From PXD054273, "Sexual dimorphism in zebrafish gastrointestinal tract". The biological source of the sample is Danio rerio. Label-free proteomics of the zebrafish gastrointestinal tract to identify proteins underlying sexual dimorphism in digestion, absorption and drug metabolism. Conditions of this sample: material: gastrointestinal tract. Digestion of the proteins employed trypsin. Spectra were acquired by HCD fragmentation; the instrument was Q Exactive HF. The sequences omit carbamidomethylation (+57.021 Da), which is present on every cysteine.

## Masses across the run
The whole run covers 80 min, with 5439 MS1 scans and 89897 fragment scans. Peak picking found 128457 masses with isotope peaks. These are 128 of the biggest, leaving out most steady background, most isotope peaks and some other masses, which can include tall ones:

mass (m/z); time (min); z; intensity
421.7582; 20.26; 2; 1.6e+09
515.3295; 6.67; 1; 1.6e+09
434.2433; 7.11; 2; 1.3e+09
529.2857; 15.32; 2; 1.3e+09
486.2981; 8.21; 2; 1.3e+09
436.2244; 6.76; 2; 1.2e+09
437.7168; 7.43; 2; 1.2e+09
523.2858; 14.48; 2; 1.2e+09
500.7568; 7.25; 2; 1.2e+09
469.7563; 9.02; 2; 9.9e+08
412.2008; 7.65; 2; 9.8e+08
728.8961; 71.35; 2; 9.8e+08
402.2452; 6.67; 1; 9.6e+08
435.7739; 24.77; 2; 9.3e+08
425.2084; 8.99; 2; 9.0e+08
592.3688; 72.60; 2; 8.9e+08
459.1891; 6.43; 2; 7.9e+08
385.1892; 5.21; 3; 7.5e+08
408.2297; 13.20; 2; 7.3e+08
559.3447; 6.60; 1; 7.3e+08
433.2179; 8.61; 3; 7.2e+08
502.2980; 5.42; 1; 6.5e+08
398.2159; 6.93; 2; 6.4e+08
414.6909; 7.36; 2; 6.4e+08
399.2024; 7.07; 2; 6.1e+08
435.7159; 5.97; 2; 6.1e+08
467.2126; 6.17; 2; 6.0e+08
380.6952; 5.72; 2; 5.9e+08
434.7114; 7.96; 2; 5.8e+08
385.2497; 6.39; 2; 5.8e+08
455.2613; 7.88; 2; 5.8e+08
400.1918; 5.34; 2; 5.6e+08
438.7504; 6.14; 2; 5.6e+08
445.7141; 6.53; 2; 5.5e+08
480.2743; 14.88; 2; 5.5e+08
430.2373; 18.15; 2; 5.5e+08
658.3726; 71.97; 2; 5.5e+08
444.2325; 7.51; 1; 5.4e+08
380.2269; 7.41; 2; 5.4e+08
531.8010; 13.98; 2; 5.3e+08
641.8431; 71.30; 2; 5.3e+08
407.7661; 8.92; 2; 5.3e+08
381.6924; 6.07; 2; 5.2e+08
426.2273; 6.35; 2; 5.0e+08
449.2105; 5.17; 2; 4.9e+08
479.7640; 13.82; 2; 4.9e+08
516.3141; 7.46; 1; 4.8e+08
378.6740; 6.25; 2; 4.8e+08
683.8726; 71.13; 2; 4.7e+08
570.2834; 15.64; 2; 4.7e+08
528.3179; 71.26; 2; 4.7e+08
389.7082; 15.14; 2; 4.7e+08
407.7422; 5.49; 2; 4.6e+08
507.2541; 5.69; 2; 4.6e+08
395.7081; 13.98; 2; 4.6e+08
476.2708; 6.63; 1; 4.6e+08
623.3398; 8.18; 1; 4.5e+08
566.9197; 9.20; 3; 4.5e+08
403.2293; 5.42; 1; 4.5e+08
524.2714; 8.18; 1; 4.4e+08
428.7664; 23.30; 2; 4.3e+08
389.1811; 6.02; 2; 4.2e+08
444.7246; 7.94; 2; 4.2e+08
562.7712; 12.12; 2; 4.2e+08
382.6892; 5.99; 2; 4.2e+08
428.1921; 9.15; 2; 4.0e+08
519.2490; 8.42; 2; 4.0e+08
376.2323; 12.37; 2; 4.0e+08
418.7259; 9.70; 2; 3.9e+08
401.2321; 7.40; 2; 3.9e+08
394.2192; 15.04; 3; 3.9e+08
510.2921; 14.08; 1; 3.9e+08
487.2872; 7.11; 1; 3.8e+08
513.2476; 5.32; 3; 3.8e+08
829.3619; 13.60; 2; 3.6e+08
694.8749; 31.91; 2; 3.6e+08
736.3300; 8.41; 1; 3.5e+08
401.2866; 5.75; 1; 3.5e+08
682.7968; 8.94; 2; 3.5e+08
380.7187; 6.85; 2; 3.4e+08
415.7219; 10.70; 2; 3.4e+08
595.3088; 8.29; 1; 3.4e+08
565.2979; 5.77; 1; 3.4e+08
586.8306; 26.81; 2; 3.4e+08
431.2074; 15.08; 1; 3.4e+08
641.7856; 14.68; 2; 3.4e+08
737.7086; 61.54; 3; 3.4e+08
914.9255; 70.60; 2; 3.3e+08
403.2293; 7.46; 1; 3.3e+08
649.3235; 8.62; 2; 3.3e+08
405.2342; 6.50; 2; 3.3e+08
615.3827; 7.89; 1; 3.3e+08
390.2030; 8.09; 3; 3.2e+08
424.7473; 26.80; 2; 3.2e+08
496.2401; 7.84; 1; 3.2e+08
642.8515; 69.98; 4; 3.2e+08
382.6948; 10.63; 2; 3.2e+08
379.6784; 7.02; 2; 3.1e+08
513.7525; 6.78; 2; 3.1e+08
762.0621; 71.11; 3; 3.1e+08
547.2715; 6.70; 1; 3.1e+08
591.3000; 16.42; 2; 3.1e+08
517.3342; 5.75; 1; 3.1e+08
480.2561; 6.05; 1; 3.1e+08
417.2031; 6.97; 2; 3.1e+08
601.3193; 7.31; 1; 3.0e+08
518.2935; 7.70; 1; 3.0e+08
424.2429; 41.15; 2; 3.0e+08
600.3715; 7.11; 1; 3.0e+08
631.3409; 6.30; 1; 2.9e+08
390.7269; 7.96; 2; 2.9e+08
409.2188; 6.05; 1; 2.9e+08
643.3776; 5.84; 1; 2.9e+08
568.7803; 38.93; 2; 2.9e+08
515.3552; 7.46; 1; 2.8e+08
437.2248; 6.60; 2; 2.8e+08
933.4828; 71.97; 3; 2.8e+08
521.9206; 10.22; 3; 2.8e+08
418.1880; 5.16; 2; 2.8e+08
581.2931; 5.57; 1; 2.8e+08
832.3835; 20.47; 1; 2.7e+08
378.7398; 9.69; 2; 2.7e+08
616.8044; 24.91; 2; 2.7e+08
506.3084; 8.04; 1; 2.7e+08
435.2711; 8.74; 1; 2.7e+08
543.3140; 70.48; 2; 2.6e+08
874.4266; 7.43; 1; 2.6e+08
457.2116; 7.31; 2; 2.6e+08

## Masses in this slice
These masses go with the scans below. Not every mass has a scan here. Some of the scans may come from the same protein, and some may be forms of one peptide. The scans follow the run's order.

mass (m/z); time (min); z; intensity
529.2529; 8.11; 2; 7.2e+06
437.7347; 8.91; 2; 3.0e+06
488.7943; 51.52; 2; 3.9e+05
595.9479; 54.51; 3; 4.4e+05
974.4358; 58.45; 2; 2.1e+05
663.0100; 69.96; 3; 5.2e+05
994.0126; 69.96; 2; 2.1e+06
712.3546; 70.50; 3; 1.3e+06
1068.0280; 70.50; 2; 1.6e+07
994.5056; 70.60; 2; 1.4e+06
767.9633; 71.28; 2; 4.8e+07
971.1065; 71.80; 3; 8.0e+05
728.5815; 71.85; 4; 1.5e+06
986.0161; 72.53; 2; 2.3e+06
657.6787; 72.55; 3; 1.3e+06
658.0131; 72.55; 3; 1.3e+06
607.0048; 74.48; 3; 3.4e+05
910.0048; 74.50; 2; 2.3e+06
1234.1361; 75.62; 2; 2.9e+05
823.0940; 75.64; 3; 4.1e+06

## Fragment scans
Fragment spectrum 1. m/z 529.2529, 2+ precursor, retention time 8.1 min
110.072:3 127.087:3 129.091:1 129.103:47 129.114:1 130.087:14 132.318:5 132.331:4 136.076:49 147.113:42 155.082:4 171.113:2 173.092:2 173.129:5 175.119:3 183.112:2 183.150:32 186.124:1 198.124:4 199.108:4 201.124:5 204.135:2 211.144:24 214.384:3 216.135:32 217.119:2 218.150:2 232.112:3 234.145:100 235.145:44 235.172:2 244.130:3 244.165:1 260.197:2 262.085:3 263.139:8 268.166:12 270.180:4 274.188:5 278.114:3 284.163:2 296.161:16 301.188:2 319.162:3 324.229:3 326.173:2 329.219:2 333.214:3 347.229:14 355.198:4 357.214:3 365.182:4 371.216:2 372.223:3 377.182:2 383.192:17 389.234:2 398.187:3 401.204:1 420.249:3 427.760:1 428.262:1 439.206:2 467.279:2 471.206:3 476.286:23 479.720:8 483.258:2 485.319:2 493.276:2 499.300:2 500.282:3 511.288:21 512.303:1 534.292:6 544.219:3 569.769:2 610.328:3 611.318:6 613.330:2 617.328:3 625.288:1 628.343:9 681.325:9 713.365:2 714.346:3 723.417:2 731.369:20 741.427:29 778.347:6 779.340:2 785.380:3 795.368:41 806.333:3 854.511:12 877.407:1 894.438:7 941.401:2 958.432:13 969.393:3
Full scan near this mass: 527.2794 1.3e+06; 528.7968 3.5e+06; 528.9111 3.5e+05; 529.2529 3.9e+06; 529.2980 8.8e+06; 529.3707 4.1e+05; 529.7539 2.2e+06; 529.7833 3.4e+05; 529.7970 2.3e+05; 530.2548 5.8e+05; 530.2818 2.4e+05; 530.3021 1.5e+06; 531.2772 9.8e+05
Peak identities: 147.113 = y1, 234.145 = y2, 333.214 = y3, 420.249 = y4, 534.292 = y5, 681.325 = y6, 795.368 = y7, 398.187 = y7^2+, 958.432 = y8, 479.720 = y8^2+, 263.139 = b2, 377.182 = b3, 129.103 = y1-H2O, 130.087 = y1-NH3, 216.135 = y2-H2O, 217.119 = y2-NH3, 617.328 = y6-CH4SO, 731.369 = y7-CH4SO, 778.347 = y7-NH3, 894.438 = y8-CH4SO, 941.401 = y8-NH3, 471.206 = y8-NH3^2+, 235.145 = a2, 262.085 = int NM[Oxidation], 278.114 = int YN, 136.076 = imm Y
Top candidate: VYNM[Oxidation]NSVSK (very strong)

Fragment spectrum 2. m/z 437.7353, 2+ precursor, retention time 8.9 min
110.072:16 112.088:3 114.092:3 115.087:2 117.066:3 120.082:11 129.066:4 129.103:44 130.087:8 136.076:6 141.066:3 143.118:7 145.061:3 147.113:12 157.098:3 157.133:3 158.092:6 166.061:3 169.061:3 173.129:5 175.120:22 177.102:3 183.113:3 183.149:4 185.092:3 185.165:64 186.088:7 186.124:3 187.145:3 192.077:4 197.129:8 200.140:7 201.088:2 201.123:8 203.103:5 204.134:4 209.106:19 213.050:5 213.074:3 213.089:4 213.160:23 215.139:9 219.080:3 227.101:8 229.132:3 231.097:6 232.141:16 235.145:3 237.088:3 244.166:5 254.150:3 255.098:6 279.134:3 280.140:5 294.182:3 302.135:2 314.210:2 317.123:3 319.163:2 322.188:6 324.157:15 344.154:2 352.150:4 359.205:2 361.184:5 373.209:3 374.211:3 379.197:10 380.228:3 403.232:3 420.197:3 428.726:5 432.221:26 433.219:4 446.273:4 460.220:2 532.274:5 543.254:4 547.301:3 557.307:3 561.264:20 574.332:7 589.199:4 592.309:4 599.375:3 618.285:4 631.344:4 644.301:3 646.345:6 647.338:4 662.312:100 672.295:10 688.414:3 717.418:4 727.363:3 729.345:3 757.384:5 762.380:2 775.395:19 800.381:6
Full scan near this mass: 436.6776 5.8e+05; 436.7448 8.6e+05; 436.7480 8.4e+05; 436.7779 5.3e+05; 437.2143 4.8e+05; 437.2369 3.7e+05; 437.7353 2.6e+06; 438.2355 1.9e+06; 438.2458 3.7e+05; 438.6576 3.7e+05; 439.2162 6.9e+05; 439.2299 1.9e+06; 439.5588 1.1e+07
Peak identities: 175.120 = y1, 232.141 = y2, 361.184 = y3, 432.221 = y4, 561.264 = y5, 662.312 = y6, 775.395 = y7, 213.160 = b2, 314.210 = b3, 158.092 = y1-NH3, 344.154 = y3-NH3, 543.254 = y5-H2O, 644.301 = y6-H2O, 757.384 = y7-H2O, 379.197 = y7-H2O^2+, 185.165 = a2, 428.726 = prec-H2O^2+, 187.145 = int LT-CO, 197.129 = int LT-H2O, 201.088 = int EA, 203.103 = int TE-CO, 213.089 = int TE-H2O, 215.139 = int LT, 231.097 = int TE, 302.135 = int TEA, 112.088 = imm R-NH3
Top candidate: VLTEAEGR (very strong)

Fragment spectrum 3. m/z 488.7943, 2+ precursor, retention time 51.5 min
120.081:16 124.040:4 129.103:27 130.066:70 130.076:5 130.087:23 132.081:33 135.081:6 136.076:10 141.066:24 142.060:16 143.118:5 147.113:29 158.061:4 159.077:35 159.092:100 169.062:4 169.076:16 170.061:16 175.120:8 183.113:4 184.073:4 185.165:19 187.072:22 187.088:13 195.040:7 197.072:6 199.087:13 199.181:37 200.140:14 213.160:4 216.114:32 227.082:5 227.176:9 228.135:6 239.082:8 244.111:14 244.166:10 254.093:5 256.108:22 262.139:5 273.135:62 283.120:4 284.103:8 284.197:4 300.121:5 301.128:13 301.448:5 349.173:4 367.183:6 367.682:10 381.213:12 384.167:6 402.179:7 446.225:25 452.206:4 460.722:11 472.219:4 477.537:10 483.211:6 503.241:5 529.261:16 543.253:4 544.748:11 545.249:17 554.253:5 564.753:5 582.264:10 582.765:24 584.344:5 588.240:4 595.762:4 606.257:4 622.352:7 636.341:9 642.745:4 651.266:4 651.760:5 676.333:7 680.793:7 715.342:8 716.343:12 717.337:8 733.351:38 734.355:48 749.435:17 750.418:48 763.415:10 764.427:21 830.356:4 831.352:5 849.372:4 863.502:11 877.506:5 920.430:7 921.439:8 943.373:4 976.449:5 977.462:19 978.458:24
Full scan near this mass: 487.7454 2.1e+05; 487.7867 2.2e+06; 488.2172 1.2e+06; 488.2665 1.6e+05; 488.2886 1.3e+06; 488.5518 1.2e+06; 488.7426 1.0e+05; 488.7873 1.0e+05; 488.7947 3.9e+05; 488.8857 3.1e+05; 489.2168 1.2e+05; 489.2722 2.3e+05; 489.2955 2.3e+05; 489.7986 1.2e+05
Peak identities: 147.113 = y1, 381.213 = y3, 622.352 = y6, 750.418 = y8, 863.502 = y9, 227.176 = b2, 284.197 = b3, 129.103 = y1-H2O, 130.087 = y1-NH3, 199.181 = a2, 120.081 = imm F
Top candidate: ILGAGAISFK (moderate)

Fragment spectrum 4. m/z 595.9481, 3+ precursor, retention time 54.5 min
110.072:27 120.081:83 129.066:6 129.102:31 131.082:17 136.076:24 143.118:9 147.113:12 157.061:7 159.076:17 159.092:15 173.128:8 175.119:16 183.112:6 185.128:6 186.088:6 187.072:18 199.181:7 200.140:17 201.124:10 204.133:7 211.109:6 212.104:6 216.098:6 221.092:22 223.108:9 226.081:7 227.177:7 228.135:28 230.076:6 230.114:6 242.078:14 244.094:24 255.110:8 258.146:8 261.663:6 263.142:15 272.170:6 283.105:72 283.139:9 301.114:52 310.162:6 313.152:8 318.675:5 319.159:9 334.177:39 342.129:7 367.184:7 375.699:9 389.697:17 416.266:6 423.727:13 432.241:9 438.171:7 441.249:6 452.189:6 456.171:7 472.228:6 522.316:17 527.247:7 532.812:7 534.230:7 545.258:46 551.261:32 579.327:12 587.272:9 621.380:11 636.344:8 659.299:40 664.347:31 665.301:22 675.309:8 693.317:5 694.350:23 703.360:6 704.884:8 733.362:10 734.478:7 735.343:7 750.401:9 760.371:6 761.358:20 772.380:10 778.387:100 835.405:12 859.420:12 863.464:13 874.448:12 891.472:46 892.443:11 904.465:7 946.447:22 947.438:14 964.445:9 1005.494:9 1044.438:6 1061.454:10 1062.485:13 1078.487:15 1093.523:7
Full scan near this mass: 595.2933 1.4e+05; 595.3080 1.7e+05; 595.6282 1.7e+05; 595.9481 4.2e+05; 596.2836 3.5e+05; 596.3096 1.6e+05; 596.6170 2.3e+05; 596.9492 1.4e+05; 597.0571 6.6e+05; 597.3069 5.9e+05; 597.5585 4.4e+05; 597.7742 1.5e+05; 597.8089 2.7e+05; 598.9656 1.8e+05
Peak identities: 147.113 = y1, 204.133 = y2, 319.159 = y3, 545.258 = y5, 659.299 = y6, 772.380 = y7, 859.420 = y8, 946.447 = y9, 1093.523 = y10, 159.076 = b2, 258.146 = b3, 693.317 = b7, 129.102 = y1-H2O, 527.247 = y5-H2O, 675.309 = b7-H2O, 131.082 = a2, 342.129 = int PED, 456.171 = int NPED, 120.081 = imm F, 136.076 = imm Y
Top candidate: SAVNASYFSSINPEDGK (very strong)

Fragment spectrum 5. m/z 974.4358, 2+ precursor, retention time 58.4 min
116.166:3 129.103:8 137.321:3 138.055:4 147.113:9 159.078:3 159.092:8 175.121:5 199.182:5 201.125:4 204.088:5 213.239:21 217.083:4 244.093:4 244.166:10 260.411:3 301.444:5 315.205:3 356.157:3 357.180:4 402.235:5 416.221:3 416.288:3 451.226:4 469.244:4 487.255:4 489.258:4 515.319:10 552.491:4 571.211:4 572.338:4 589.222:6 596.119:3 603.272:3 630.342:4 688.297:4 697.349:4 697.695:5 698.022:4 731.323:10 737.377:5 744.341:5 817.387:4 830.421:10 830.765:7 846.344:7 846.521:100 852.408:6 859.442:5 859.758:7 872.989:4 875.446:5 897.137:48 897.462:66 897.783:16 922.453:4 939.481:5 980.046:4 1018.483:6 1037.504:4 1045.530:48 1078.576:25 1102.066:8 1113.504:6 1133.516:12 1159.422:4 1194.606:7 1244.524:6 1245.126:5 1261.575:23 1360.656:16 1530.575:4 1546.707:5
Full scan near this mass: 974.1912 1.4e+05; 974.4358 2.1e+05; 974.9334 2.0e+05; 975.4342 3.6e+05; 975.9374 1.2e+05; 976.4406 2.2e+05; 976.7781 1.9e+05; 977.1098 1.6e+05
Peak identities: no assignments
Top candidate: no peptide assigned

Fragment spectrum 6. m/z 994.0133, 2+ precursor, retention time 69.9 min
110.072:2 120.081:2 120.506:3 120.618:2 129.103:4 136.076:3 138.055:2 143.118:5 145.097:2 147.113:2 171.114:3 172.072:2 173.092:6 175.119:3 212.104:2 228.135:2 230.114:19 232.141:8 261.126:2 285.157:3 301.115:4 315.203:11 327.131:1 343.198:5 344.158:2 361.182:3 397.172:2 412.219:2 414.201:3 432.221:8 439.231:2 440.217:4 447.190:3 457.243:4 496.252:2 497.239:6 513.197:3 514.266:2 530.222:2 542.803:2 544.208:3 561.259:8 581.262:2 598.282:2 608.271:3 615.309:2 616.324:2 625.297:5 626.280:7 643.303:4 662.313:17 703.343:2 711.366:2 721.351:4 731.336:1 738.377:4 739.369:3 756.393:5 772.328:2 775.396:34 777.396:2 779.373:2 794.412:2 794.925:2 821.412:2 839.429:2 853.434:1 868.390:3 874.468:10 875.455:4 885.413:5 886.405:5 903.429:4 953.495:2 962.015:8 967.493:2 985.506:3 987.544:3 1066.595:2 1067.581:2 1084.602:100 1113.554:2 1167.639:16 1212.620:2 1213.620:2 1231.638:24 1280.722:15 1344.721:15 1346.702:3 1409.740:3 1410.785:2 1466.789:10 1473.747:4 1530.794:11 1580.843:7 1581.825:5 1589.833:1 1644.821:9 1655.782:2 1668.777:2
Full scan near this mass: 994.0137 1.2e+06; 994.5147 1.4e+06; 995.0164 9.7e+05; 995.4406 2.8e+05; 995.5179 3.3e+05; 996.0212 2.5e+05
Compared with scan 2, the neutral mass is about 1112.56 Da heavier. Recurring here: that scan's y1, y2, y3, y4, y5, y6 and y7.
Peak identities: 175.119 = y1, 232.141 = y2, 361.182 = y3, 432.221 = y4, 561.259 = y5, 662.313 = y6, 775.396 = y7, 874.468 = y8, 987.544 = y9, 1084.602 = y10, 542.803 = y10^2+, 1231.638 = y11, 616.324 = y11^2+, 1344.721 = y12, 1473.747 = y13, 1530.794 = y14, 1644.821 = y15, 173.092 = b2, 230.114 = b3, 343.198 = b4, 457.243 = b5, 514.266 = b6, 643.303 = b7, 756.393 = b8, 903.429 = b9, 1113.554 = b11, 1212.620 = b12, 344.158 = y3-NH3, 1066.595 = y10-H2O, 1067.581 = y10-NH3, 1167.639 = y11-CH4SO, 1213.620 = y11-H2O, 1280.722 = y12-CH4SO, 1466.789 = y14-CH4SO, 212.104 = b3-H2O, 439.231 = b5-H2O, 440.217 = b5-NH3, 496.252 = b6-H2O, 497.239 = b6-NH3, 625.297 = b7-H2O, 626.280 = b7-NH3, 738.377 = b8-H2O, 739.369 = b8-NH3, 839.429 = b9-CH4SO, 885.413 = b9-H2O, 886.405 = b9-NH3, 1409.740 = b14-NH3, 145.097 = a2, 315.203 = a4, 615.309 = a7, 962.015 = prec-CH4SO^2+, 985.506 = prec-NH3^2+, 143.118 = int GI-CO, 171.114 = int GI, 172.072 = int NG, 228.135 = int IN, 261.126 = int LM[Oxidation], 285.157 = int GIN, 301.115 = int NGE, 414.201 = int INGE, 447.190 = int GELM[Oxidation]
Top candidate: TAGINGELM[Oxidation]PLVLTEAEGR (very strong)

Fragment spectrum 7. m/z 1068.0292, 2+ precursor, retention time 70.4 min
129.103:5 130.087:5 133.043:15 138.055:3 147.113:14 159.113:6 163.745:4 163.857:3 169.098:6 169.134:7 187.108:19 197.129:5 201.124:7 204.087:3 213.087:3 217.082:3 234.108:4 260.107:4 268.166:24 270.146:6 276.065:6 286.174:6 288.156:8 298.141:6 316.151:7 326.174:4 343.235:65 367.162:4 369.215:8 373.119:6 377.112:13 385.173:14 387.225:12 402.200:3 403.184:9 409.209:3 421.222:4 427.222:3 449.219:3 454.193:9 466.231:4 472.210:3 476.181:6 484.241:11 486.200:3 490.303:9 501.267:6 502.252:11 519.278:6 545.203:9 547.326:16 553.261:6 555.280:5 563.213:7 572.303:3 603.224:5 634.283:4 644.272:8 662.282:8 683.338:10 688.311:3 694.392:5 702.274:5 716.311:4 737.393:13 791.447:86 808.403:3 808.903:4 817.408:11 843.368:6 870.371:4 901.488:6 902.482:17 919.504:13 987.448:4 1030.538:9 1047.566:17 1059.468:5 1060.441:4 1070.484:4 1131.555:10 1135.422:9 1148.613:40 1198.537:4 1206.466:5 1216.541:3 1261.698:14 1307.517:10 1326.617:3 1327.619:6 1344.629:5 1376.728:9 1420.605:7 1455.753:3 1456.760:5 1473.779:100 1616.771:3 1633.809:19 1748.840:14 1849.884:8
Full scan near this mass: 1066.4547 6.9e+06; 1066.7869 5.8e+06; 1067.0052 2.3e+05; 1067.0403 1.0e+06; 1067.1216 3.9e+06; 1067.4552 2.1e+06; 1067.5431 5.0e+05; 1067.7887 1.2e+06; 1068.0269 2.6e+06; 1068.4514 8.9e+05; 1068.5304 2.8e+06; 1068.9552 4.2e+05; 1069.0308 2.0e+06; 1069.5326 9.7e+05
Peak identities: 147.113 = y1, 343.235 = y3, 490.303 = y4, 547.326 = y5, 694.392 = y6, 791.447 = y7, 919.504 = y8, 1047.566 = y9, 1148.613 = y10, 1261.698 = y11, 1376.728 = y12, 1473.779 = y13, 737.393 = y13^2+, 1633.809 = y14, 817.408 = y14^2+, 1748.840 = y15, 1849.884 = y16, 187.108 = b2, 286.174 = b3, 387.225 = b4, 502.252 = b5, 662.282 = b6, 987.448 = b9, 129.103 = y1-H2O, 130.087 = y1-NH3, 902.482 = y8-NH3, 1030.538 = y9-NH3, 1456.760 = y13-NH3, 1616.771 = y14-NH3, 808.403 = y14-H2O^2+, 169.098 = b2-H2O, 268.166 = b3-H2O, 369.215 = b4-H2O, 484.241 = b5-H2O, 644.272 = b6-H2O, 1070.484 = b10-H2O, 1198.537 = b11-H2O, 159.113 = a2, 169.134 = int PV-CO, 197.129 = int PV, 201.124 = int VT, 213.087 = int PD, 217.082 = int TD, 270.146 = int SVT-H2O, 276.065 = int DC, 288.156 = int SVT, 298.141 = int VTD-H2O, 316.151 = int VTD, 326.174 = int PDL, 373.119 = int DCP, 377.112 = int TDC, 403.184 = int SVTD, 427.222 = int PDLT, 449.219 = int PFGF, 476.181 = int VTDC, 486.200 = int CPDL, 555.280 = int PDLTQ, 683.338 = int PDLTQQ, 133.043 = imm C(cam), 808.903 = y14-H2O^2+ iso1
Top candidate: VSVTDCPDLTQQPFGFPVK (very strong)

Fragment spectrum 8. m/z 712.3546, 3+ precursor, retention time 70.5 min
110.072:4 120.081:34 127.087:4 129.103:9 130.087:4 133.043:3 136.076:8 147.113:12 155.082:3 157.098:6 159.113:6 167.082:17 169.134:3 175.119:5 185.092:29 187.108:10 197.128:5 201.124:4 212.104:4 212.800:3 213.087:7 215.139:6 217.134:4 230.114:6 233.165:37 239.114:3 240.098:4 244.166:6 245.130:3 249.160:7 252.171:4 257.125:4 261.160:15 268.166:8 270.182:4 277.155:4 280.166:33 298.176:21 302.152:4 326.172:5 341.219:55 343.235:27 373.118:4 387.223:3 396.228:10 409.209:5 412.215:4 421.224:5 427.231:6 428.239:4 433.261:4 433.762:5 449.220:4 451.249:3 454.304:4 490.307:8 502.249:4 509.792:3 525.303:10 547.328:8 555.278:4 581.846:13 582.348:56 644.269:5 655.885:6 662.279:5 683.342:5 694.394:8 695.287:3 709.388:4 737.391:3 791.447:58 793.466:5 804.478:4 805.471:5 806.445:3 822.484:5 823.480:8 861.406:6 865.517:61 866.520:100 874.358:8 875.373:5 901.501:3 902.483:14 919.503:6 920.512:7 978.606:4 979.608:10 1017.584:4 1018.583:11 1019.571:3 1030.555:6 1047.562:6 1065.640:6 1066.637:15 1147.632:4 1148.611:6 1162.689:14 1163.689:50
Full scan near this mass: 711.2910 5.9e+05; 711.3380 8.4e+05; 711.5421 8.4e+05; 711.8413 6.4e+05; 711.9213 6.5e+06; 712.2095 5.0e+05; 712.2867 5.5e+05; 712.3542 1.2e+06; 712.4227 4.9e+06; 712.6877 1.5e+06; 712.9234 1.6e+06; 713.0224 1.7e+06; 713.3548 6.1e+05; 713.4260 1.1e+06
Same neutral mass as scan 7, at another charge and at about the same time. Shared peaks include scan 7's y4, y5, y6, y7, y8, y9, y10 and y13^2+.
Peak identities: 147.113 = y1, 343.235 = y3, 490.307 = y4, 547.328 = y5, 694.394 = y6, 791.447 = y7, 396.228 = y7^2+, 919.503 = y8, 1047.562 = y9, 1148.611 = y10, 737.391 = y13^2+, 187.108 = b2, 387.223 = b4, 502.249 = b5, 662.279 = b6, 874.358 = b8, 129.103 = y1-H2O, 130.087 = y1-NH3, 902.483 = y8-NH3, 268.166 = b3-H2O, 644.269 = b6-H2O, 159.113 = a2, 302.152 = int PFG, 326.172 = int PDL, 373.118 = int DCP, 449.220 = int PFGF, 555.278 = int PDLTQ, 683.342 = int PDLTQQ, 120.081 = imm F, 133.043 = imm C(cam)
Top candidate: VSVTDCPDLTQQPFGFPVK (very strong)

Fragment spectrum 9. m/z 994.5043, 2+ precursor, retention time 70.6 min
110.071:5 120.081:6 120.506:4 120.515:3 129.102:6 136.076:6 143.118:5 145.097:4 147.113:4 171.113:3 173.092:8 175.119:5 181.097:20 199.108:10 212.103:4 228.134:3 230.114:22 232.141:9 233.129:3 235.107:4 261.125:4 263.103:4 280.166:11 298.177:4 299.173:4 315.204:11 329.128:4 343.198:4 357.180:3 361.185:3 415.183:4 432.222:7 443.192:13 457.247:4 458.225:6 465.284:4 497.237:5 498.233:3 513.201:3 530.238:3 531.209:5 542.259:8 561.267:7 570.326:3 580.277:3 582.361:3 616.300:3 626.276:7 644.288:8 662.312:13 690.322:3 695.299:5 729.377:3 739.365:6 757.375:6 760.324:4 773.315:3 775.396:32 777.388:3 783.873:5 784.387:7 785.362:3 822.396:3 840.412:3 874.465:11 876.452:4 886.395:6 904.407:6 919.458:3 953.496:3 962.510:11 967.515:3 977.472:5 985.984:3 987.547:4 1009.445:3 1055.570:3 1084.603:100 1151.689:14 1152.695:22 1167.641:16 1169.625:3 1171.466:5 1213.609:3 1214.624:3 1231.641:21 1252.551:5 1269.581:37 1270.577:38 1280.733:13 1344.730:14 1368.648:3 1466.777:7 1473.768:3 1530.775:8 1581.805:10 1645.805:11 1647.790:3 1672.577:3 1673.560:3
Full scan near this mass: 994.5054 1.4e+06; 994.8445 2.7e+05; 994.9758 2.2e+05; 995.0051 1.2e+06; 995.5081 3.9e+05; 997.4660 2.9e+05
Compared with scan 6, the neutral mass is about 0.98 Da heavier. The peaks in common include scan 6's y7, y8, y9, y10, y11, y12, y13 and y14. Moved by the same mass: scan 6's b5 to 458.225, b7 to 644.288, b8 to 757.375, b9 to 904.407, b12 to 1213.609.
Peak identities: 175.119 = y1, 232.141 = y2, 361.185 = y3, 432.222 = y4, 561.267 = y5, 662.312 = y6, 775.396 = y7, 874.465 = y8, 987.547 = y9, 1084.603 = y10, 1231.641 = y11, 1344.730 = y12, 1473.768 = y13, 1530.775 = y14, 1645.805 = y15, 173.092 = b2, 230.114 = b3, 343.198 = b4, 458.225 = b5, 644.288 = b7, 757.375 = b8, 904.407 = b9, 1213.609 = b12, 1167.641 = y11-CH4SO, 1214.624 = y11-NH3, 212.103 = b3-H2O, 497.237 = b6-H2O, 626.276 = b7-H2O, 739.365 = b8-H2O, 840.412 = b9-CH4SO, 886.395 = b9-H2O, 145.097 = a2, 315.204 = a4, 616.300 = a7, 729.377 = a8, 962.510 = prec-CH4SO^2+, 985.984 = prec-NH3^2+, 143.118 = int GI-CO, 171.113 = int GI, 261.125 = int LM[Oxidation], 357.180 = int AGIN[Deamidated], 415.183 = int IN[Deamidated]GE, 457.247 = int M[Oxidation]PLV
Top candidate: TAGIN[Deamidated]GELM[Oxidation]PLVLTEAEGR (very strong)

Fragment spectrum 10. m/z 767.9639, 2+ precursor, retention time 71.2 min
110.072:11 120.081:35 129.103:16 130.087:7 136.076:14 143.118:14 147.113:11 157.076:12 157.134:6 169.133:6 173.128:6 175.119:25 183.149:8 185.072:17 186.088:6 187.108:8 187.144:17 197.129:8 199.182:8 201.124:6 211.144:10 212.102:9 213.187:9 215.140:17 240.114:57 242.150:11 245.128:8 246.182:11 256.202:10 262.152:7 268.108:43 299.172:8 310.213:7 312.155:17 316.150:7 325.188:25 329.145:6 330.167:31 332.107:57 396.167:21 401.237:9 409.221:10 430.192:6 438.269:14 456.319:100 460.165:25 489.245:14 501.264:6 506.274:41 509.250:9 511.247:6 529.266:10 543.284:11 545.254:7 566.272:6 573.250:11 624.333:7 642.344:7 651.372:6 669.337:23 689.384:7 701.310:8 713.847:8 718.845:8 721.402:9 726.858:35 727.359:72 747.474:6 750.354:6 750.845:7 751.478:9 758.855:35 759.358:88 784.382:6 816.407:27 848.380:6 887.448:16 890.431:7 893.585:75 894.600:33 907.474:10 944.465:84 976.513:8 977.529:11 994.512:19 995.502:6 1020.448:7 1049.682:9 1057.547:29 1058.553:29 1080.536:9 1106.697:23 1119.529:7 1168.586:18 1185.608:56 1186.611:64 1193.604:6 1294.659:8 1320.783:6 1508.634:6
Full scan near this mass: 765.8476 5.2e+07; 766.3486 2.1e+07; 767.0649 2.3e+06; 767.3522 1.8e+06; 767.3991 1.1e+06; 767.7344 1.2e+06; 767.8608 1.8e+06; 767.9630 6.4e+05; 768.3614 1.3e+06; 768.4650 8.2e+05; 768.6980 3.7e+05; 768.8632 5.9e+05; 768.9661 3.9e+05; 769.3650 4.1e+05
Peak identities: 147.113 = y1, 246.182 = y2, 456.319 = y4, 893.585 = y8, 1049.682 = y10, 1106.697 = y11, 1320.783 = y13, 215.140 = b2, 330.167 = b3, 543.284 = b6, 642.344 = b7, 129.103 = y1-H2O, 130.087 = y1-NH3, 197.129 = b2-H2O, 312.155 = b3-H2O, 624.333 = b7-H2O, 187.144 = a2, 310.213 = int PLV, 316.150 = int TDV, 325.188 = int PNL, 329.145 = int DVGG, 438.269 = int PNLI
Top candidate: ITDVGGVPNLIPLVK (very strong)
Likely also present: LAGDGQSWAQIFSR, 2+, precursor 768.38. Ions: 175.119 = y1, 242.150 = b3, 262.152 = y2, 409.221 = y3, 721.402 = y6, 994.512 = y8

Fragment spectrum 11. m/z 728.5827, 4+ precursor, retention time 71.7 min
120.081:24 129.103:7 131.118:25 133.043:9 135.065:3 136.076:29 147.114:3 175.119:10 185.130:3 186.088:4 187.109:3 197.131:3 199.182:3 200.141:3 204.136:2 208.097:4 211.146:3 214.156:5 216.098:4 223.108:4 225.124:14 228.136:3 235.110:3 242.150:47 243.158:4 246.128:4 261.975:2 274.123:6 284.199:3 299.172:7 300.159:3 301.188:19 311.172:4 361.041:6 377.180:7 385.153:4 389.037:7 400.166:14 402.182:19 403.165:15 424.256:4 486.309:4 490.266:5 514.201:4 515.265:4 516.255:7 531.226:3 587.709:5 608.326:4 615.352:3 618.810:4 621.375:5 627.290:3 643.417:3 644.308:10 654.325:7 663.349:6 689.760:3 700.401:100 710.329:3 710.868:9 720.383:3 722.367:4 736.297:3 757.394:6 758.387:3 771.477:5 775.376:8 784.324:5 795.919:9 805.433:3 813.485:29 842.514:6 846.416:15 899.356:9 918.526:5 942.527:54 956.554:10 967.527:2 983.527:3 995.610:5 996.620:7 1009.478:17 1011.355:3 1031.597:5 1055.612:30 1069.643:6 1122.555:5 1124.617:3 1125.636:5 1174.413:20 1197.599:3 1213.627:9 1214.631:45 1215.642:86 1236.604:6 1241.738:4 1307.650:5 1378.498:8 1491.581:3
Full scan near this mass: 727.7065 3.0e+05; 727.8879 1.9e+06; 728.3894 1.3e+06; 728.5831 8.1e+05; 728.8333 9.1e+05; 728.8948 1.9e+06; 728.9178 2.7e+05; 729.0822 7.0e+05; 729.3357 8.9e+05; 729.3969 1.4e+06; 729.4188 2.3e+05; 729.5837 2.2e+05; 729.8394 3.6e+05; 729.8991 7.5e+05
Peak identities: 147.114 = y1, 204.136 = y2, 301.188 = y3, 486.309 = y5, 615.352 = y6, 775.376 = y7, 846.416 = y8, 1009.478 = y9, 1122.555 = y10, 1236.604 = y11, 618.810 = y11^2+, 1307.650 = y12, 654.325 = y12^2+, 710.868 = y13^2+, 795.919 = y15^2+, 784.324 = b6, 899.356 = b7, 1174.413 = b9, 587.709 = b9^2+, 1378.498 = b11, 689.760 = b11^2+, 1491.581 = b12, 129.103 = y1-H2O, 187.109 = y2-NH3, 299.172 = y6-H2O^2+, 223.108 = a2, 284.199 = int GLL, 120.081 = imm F, 133.043 = imm C(cam), 136.076 = imm Y
Top candidate: YSDRFDDCDFGLLANLYACEGKPGK (very strong)
Likely also present: LQCLEIPILSDR, 2+, precursor 728.90. Ions: 175.119 = y1, 242.150 = b2, 377.180 = y3, 402.182 = b3, 490.266 = y4, 515.265 = b4, 644.308 = b5, 700.401 = y6, 757.394 = b6, 813.485 = y7, 942.527 = y8, 967.527 = b8, 1055.612 = y9, 1215.642 = y10

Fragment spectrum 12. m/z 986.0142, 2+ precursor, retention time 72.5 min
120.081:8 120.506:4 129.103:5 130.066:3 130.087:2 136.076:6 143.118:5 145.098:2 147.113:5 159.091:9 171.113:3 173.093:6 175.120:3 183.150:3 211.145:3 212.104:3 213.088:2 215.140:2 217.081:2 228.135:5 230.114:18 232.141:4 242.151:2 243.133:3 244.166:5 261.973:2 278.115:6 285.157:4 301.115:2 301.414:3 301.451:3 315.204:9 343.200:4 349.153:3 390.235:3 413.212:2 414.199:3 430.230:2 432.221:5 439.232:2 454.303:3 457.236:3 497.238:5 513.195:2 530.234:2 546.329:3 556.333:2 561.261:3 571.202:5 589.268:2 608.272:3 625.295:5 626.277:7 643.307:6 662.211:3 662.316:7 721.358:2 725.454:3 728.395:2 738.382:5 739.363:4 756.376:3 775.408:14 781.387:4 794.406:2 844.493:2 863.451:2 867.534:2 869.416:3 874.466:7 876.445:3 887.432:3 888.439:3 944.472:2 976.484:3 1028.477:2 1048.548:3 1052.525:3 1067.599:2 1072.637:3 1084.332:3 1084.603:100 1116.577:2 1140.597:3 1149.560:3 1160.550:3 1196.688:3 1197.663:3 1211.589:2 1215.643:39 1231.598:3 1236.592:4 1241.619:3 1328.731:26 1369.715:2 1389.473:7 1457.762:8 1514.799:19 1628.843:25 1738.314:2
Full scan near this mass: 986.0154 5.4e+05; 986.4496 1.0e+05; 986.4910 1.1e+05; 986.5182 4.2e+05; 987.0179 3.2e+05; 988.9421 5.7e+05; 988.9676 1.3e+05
Against scan 6, the neutral mass is about 16.00 Da lighter. Shared peaks include that scan's b7, y1, y2, y4, y5, y6, y8 and y10. Moved by the same mass: that scan's b9 to 887.432, y11 to 1215.643, y12 to 1328.731, y13 to 1457.762, y14 to 1514.799.
Peak identities: 175.120 = y1, 232.141 = y2, 432.221 = y4, 561.261 = y5, 662.316 = y6, 874.466 = y8, 1084.603 = y10, 1215.643 = y11, 1328.731 = y12, 1457.762 = y13, 1514.799 = y14, 1628.843 = y15, 173.093 = b2, 230.114 = b3, 343.200 = b4, 643.307 = b7, 887.432 = b9, 212.104 = b3-H2O, 439.232 = b5-H2O, 497.238 = b6-NH3, 625.295 = b7-H2O, 626.277 = b7-NH3, 738.382 = b8-H2O, 739.363 = b8-NH3, 869.416 = b9-H2O, 145.098 = a2, 315.204 = a4, 143.118 = int GI-CO, 171.113 = int GI, 183.150 = int PL-CO, 211.145 = int PL, 215.140 = int LT, 228.135 = int IN, 242.151 = int AGI, 243.133 = int EL, 285.157 = int GIN, 301.115 = int NGE, 414.199 = int INGE
Top candidate: TAGINGELMPLVLTEAEGR (very strong)

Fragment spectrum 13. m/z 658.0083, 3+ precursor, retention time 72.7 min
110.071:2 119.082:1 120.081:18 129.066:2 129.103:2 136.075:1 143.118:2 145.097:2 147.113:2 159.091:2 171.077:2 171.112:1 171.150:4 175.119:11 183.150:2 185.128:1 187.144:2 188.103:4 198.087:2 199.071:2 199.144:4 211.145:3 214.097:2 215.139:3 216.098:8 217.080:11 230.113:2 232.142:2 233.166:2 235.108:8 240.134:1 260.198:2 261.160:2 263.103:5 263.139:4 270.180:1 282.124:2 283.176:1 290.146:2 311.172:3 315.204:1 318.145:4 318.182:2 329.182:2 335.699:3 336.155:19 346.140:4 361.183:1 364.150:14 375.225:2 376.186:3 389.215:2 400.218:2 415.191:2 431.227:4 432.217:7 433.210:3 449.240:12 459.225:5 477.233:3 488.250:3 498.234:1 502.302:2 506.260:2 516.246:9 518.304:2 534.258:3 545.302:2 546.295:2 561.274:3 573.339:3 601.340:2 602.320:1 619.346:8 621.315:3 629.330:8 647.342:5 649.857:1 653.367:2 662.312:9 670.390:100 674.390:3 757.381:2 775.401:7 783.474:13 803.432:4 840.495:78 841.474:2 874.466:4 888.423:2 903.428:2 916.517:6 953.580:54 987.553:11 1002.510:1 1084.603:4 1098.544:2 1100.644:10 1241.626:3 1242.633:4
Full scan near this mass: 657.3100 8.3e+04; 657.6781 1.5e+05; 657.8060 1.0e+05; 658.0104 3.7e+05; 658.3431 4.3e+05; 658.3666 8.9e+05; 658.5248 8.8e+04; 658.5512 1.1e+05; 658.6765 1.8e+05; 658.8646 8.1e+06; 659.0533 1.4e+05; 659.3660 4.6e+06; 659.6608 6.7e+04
Relative to scan 12, the neutral mass is about 0.99 Da heavier. Shared peaks include that scan's b3, y1, y2, y4, y5, y6, y8 and y10. Shifted by that mass: that scan's b9 to 888.423.
Peak identities: 175.119 = y1, 232.142 = y2, 361.183 = y3, 432.217 = y4, 561.274 = y5, 662.312 = y6, 775.401 = y7, 874.466 = y8, 987.553 = y9, 1084.603 = y10, 230.113 = b3, 757.381 = b8, 888.423 = b9, 1098.544 = b11, 415.191 = y4-NH3, 145.097 = a2
Top candidate: TAGIN[Deamidated]GELMPLVLTEAEGR (strong)

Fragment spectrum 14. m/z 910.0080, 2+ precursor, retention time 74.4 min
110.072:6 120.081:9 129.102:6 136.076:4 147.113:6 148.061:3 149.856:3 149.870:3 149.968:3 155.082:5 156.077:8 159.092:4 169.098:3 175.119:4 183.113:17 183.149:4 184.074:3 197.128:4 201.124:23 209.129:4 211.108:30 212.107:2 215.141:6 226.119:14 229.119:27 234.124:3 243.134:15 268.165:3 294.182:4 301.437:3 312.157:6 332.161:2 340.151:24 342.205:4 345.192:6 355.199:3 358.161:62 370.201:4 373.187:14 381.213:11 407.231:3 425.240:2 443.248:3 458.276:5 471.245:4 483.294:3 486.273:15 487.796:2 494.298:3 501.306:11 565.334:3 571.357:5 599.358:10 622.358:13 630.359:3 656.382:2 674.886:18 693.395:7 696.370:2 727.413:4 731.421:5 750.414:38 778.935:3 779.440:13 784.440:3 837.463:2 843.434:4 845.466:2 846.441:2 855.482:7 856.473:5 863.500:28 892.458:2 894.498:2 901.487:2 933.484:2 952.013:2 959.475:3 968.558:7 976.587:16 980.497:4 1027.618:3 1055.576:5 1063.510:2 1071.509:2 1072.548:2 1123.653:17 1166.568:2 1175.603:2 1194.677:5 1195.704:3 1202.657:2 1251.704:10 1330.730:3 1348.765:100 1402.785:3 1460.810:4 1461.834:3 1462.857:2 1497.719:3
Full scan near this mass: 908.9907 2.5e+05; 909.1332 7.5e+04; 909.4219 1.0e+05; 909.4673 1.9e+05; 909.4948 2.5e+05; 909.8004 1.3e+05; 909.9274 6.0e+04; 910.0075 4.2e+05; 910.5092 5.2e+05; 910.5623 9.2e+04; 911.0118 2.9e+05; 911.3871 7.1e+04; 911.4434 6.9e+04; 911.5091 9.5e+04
Peak identities: 147.113 = y1, 294.182 = y2, 381.213 = y3, 494.298 = y4, 565.334 = y5, 622.358 = y6, 693.395 = y7, 750.414 = y8, 863.500 = y9, 976.587 = y10, 1123.653 = y11, 1194.677 = y12, 1251.704 = y13, 1348.765 = y14, 674.886 = y14^2+, 1461.834 = y15, 731.421 = y15^2+, 229.119 = b2, 358.161 = b3, 471.245 = b4, 843.434 = b8, 129.102 = y1-H2O, 211.108 = b2-H2O, 340.151 = b3-H2O, 201.124 = a2, 443.248 = a4, 901.487 = prec-NH3^2+, 155.082 = int PG, 215.141 = int EL-CO, 226.119 = int PGA, 243.134 = int EL, 268.165 = int LPG, 342.205 = int VEL, 373.187 = int PGAF, 486.273 = int PGAFI, 599.358 = int PGAFIL, 120.081 = imm F
Top candidate: EVELPGAFILGAGAISFK (very strong)

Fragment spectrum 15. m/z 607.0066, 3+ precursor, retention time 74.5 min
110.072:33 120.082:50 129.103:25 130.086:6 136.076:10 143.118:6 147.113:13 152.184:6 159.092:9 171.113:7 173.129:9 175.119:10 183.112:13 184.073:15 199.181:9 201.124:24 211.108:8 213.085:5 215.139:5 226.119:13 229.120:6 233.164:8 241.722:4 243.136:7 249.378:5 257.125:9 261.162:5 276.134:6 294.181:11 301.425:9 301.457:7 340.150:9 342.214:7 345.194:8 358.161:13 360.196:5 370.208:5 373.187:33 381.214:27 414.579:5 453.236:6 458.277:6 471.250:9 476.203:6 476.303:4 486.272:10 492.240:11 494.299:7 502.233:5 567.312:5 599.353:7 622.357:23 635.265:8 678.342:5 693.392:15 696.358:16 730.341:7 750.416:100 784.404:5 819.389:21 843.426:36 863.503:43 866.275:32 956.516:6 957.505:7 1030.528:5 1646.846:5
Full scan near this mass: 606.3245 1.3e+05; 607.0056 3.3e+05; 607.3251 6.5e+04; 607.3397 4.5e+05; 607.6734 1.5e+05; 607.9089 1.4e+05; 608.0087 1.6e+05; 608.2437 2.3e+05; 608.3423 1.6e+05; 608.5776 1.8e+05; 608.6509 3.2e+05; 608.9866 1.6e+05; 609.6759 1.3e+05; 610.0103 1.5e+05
Same neutral mass as scan 14, in a different charge state and at about the same time. Recurring here: that scan's y1, y2, y3, y4, y6, y7, y8 and y9.
Peak identities: 147.113 = y1, 294.181 = y2, 381.214 = y3, 494.299 = y4, 622.357 = y6, 693.392 = y7, 750.416 = y8, 863.503 = y9, 229.120 = b2, 358.161 = b3, 471.250 = b4, 696.358 = b7, 843.426 = b8, 956.516 = b9, 129.103 = y1-H2O, 130.086 = y1-NH3, 211.108 = b2-H2O, 340.150 = b3-H2O, 453.236 = b4-H2O, 678.342 = b7-H2O, 201.124 = a2, 143.118 = int LG-CO, 171.113 = int LG, 215.139 = int EL-CO, 226.119 = int PGA, 233.164 = int FI-CO, 243.136 = int EL, 257.125 = int GAGA, 261.162 = int FI, 276.134 = int GAF, 373.187 = int PGAF, 486.272 = int PGAFI, 599.353 = int PGAFIL, 120.082 = imm F
Top candidate: EVELPGAFILGAGAISFK (very strong)

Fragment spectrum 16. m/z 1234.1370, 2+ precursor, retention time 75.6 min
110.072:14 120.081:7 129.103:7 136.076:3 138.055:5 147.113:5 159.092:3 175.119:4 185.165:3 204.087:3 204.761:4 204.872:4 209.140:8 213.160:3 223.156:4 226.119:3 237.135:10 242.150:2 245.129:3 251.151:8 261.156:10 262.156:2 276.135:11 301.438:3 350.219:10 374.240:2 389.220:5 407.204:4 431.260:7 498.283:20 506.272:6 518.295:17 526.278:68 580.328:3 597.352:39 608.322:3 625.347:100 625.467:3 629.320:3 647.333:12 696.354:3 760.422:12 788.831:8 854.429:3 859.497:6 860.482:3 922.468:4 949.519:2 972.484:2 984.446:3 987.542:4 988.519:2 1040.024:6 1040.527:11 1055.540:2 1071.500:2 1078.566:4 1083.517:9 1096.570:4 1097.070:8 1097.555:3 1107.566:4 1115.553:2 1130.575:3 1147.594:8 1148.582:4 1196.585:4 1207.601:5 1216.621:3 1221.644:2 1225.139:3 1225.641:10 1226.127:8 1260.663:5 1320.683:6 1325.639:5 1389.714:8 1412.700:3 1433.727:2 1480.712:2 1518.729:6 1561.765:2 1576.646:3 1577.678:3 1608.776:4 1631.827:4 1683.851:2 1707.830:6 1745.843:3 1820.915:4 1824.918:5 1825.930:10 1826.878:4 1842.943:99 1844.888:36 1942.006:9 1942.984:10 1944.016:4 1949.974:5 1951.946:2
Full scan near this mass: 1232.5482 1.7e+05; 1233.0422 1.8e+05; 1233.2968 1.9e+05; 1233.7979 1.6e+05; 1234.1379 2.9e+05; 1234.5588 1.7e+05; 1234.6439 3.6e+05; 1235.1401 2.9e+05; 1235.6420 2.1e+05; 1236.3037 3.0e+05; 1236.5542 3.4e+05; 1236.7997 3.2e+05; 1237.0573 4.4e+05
Peak identities: 147.113 = y1, 261.156 = y2, 374.240 = y3, 431.260 = y4, 518.295 = y5, 647.333 = y6, 760.422 = y7, 859.497 = y8, 987.542 = y9, 1147.594 = y10, 1260.663 = y11, 1389.714 = y12, 1518.729 = y13, 1631.827 = y14, 1745.843 = y15, 1842.943 = y16, 1942.006 = y17, 1040.024 = y18^2+, 1096.570 = y19^2+, 276.135 = b2, 389.220 = b3, 526.278 = b4, 625.347 = b5, 949.519 = b8, 1078.566 = b9, 1207.601 = b10, 1320.683 = b11, 1480.712 = b12, 1608.776 = b13, 1707.830 = b14, 854.429 = b14^2+, 1820.915 = b15, 1949.974 = b16, 129.103 = y1-H2O, 629.320 = y6-H2O, 1824.918 = y16-H2O, 1825.930 = y16-NH3, 608.322 = b5-NH3, 498.283 = a4, 597.352 = a5, 1225.139 = prec-H2O^2+, 1225.641 = prec-NH3^2+, 185.165 = int VL-CO, 209.140 = int HV-CO, 213.160 = int VL, 223.156 = int LH-CO, 237.135 = int HV, 242.150 = int QL, 251.151 = int LH, 350.219 = int LHV, 696.354 = int PNLEEL, 110.072 = imm H, 120.081 = imm F, 1040.527 = y18^2+ iso1, 1097.070 = y19^2+ iso1
Top candidate: FQLHVPNLEELCQVLESGLNK (very strong)

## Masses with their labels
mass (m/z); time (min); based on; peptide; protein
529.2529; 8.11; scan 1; VYNM[Oxidation]NSVSK; zgc:85789
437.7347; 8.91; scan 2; VLTEAEGR; zgc:85789
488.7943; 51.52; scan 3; ILGAGAISFK (uncertain); zgc:85789, if the peptide is right
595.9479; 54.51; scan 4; SAVNASYFSSINPEDGK; zgc:85789
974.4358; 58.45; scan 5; unknown; -
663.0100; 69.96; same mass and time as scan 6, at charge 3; TAGINGELM[Oxidation]PLVLTEAEGR; zgc:85789
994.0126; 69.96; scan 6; TAGINGELM[Oxidation]PLVLTEAEGR; zgc:85789
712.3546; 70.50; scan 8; VSVTDCPDLTQQPFGFPVK; zgc:85789
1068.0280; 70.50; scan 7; VSVTDCPDLTQQPFGFPVK; zgc:85789
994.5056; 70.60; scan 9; TAGIN[Deamidated]GELM[Oxidation]PLVLTEAEGR; zgc:85789
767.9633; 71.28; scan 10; ITDVGGVPNLIPLVK; zgc:85789
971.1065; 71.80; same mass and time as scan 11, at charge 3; YSDRFDDCDFGLLANLYACEGKPGK; zgc:85789
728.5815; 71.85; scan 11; YSDRFDDCDFGLLANLYACEGKPGK; zgc:85789
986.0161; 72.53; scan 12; TAGINGELMPLVLTEAEGR; zgc:85789
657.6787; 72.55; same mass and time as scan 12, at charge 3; TAGINGELMPLVLTEAEGR; zgc:85789
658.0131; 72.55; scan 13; TAGIN[Deamidated]GELMPLVLTEAEGR; zgc:85789
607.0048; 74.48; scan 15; EVELPGAFILGAGAISFK; zgc:85789
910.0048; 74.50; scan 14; EVELPGAFILGAGAISFK; zgc:85789
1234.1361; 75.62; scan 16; FQLHVPNLEELCQVLESGLNK; zgc:85789
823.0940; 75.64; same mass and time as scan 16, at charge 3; FQLHVPNLEELCQVLESGLNK; zgc:85789

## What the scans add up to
- Scans 1, 2, 4, 6, 7, 8, 9, 10, 11, 12, 13, 14, 15 and 16: 9 peptides of Ester hydrolase C11orf54 homolog (zgc:85789, Q6NWE0). These scans cover residues 10-30, 37-55, 63-77, 81-143 and 149-173 of its 319 residues. Scan 3 may belong here too.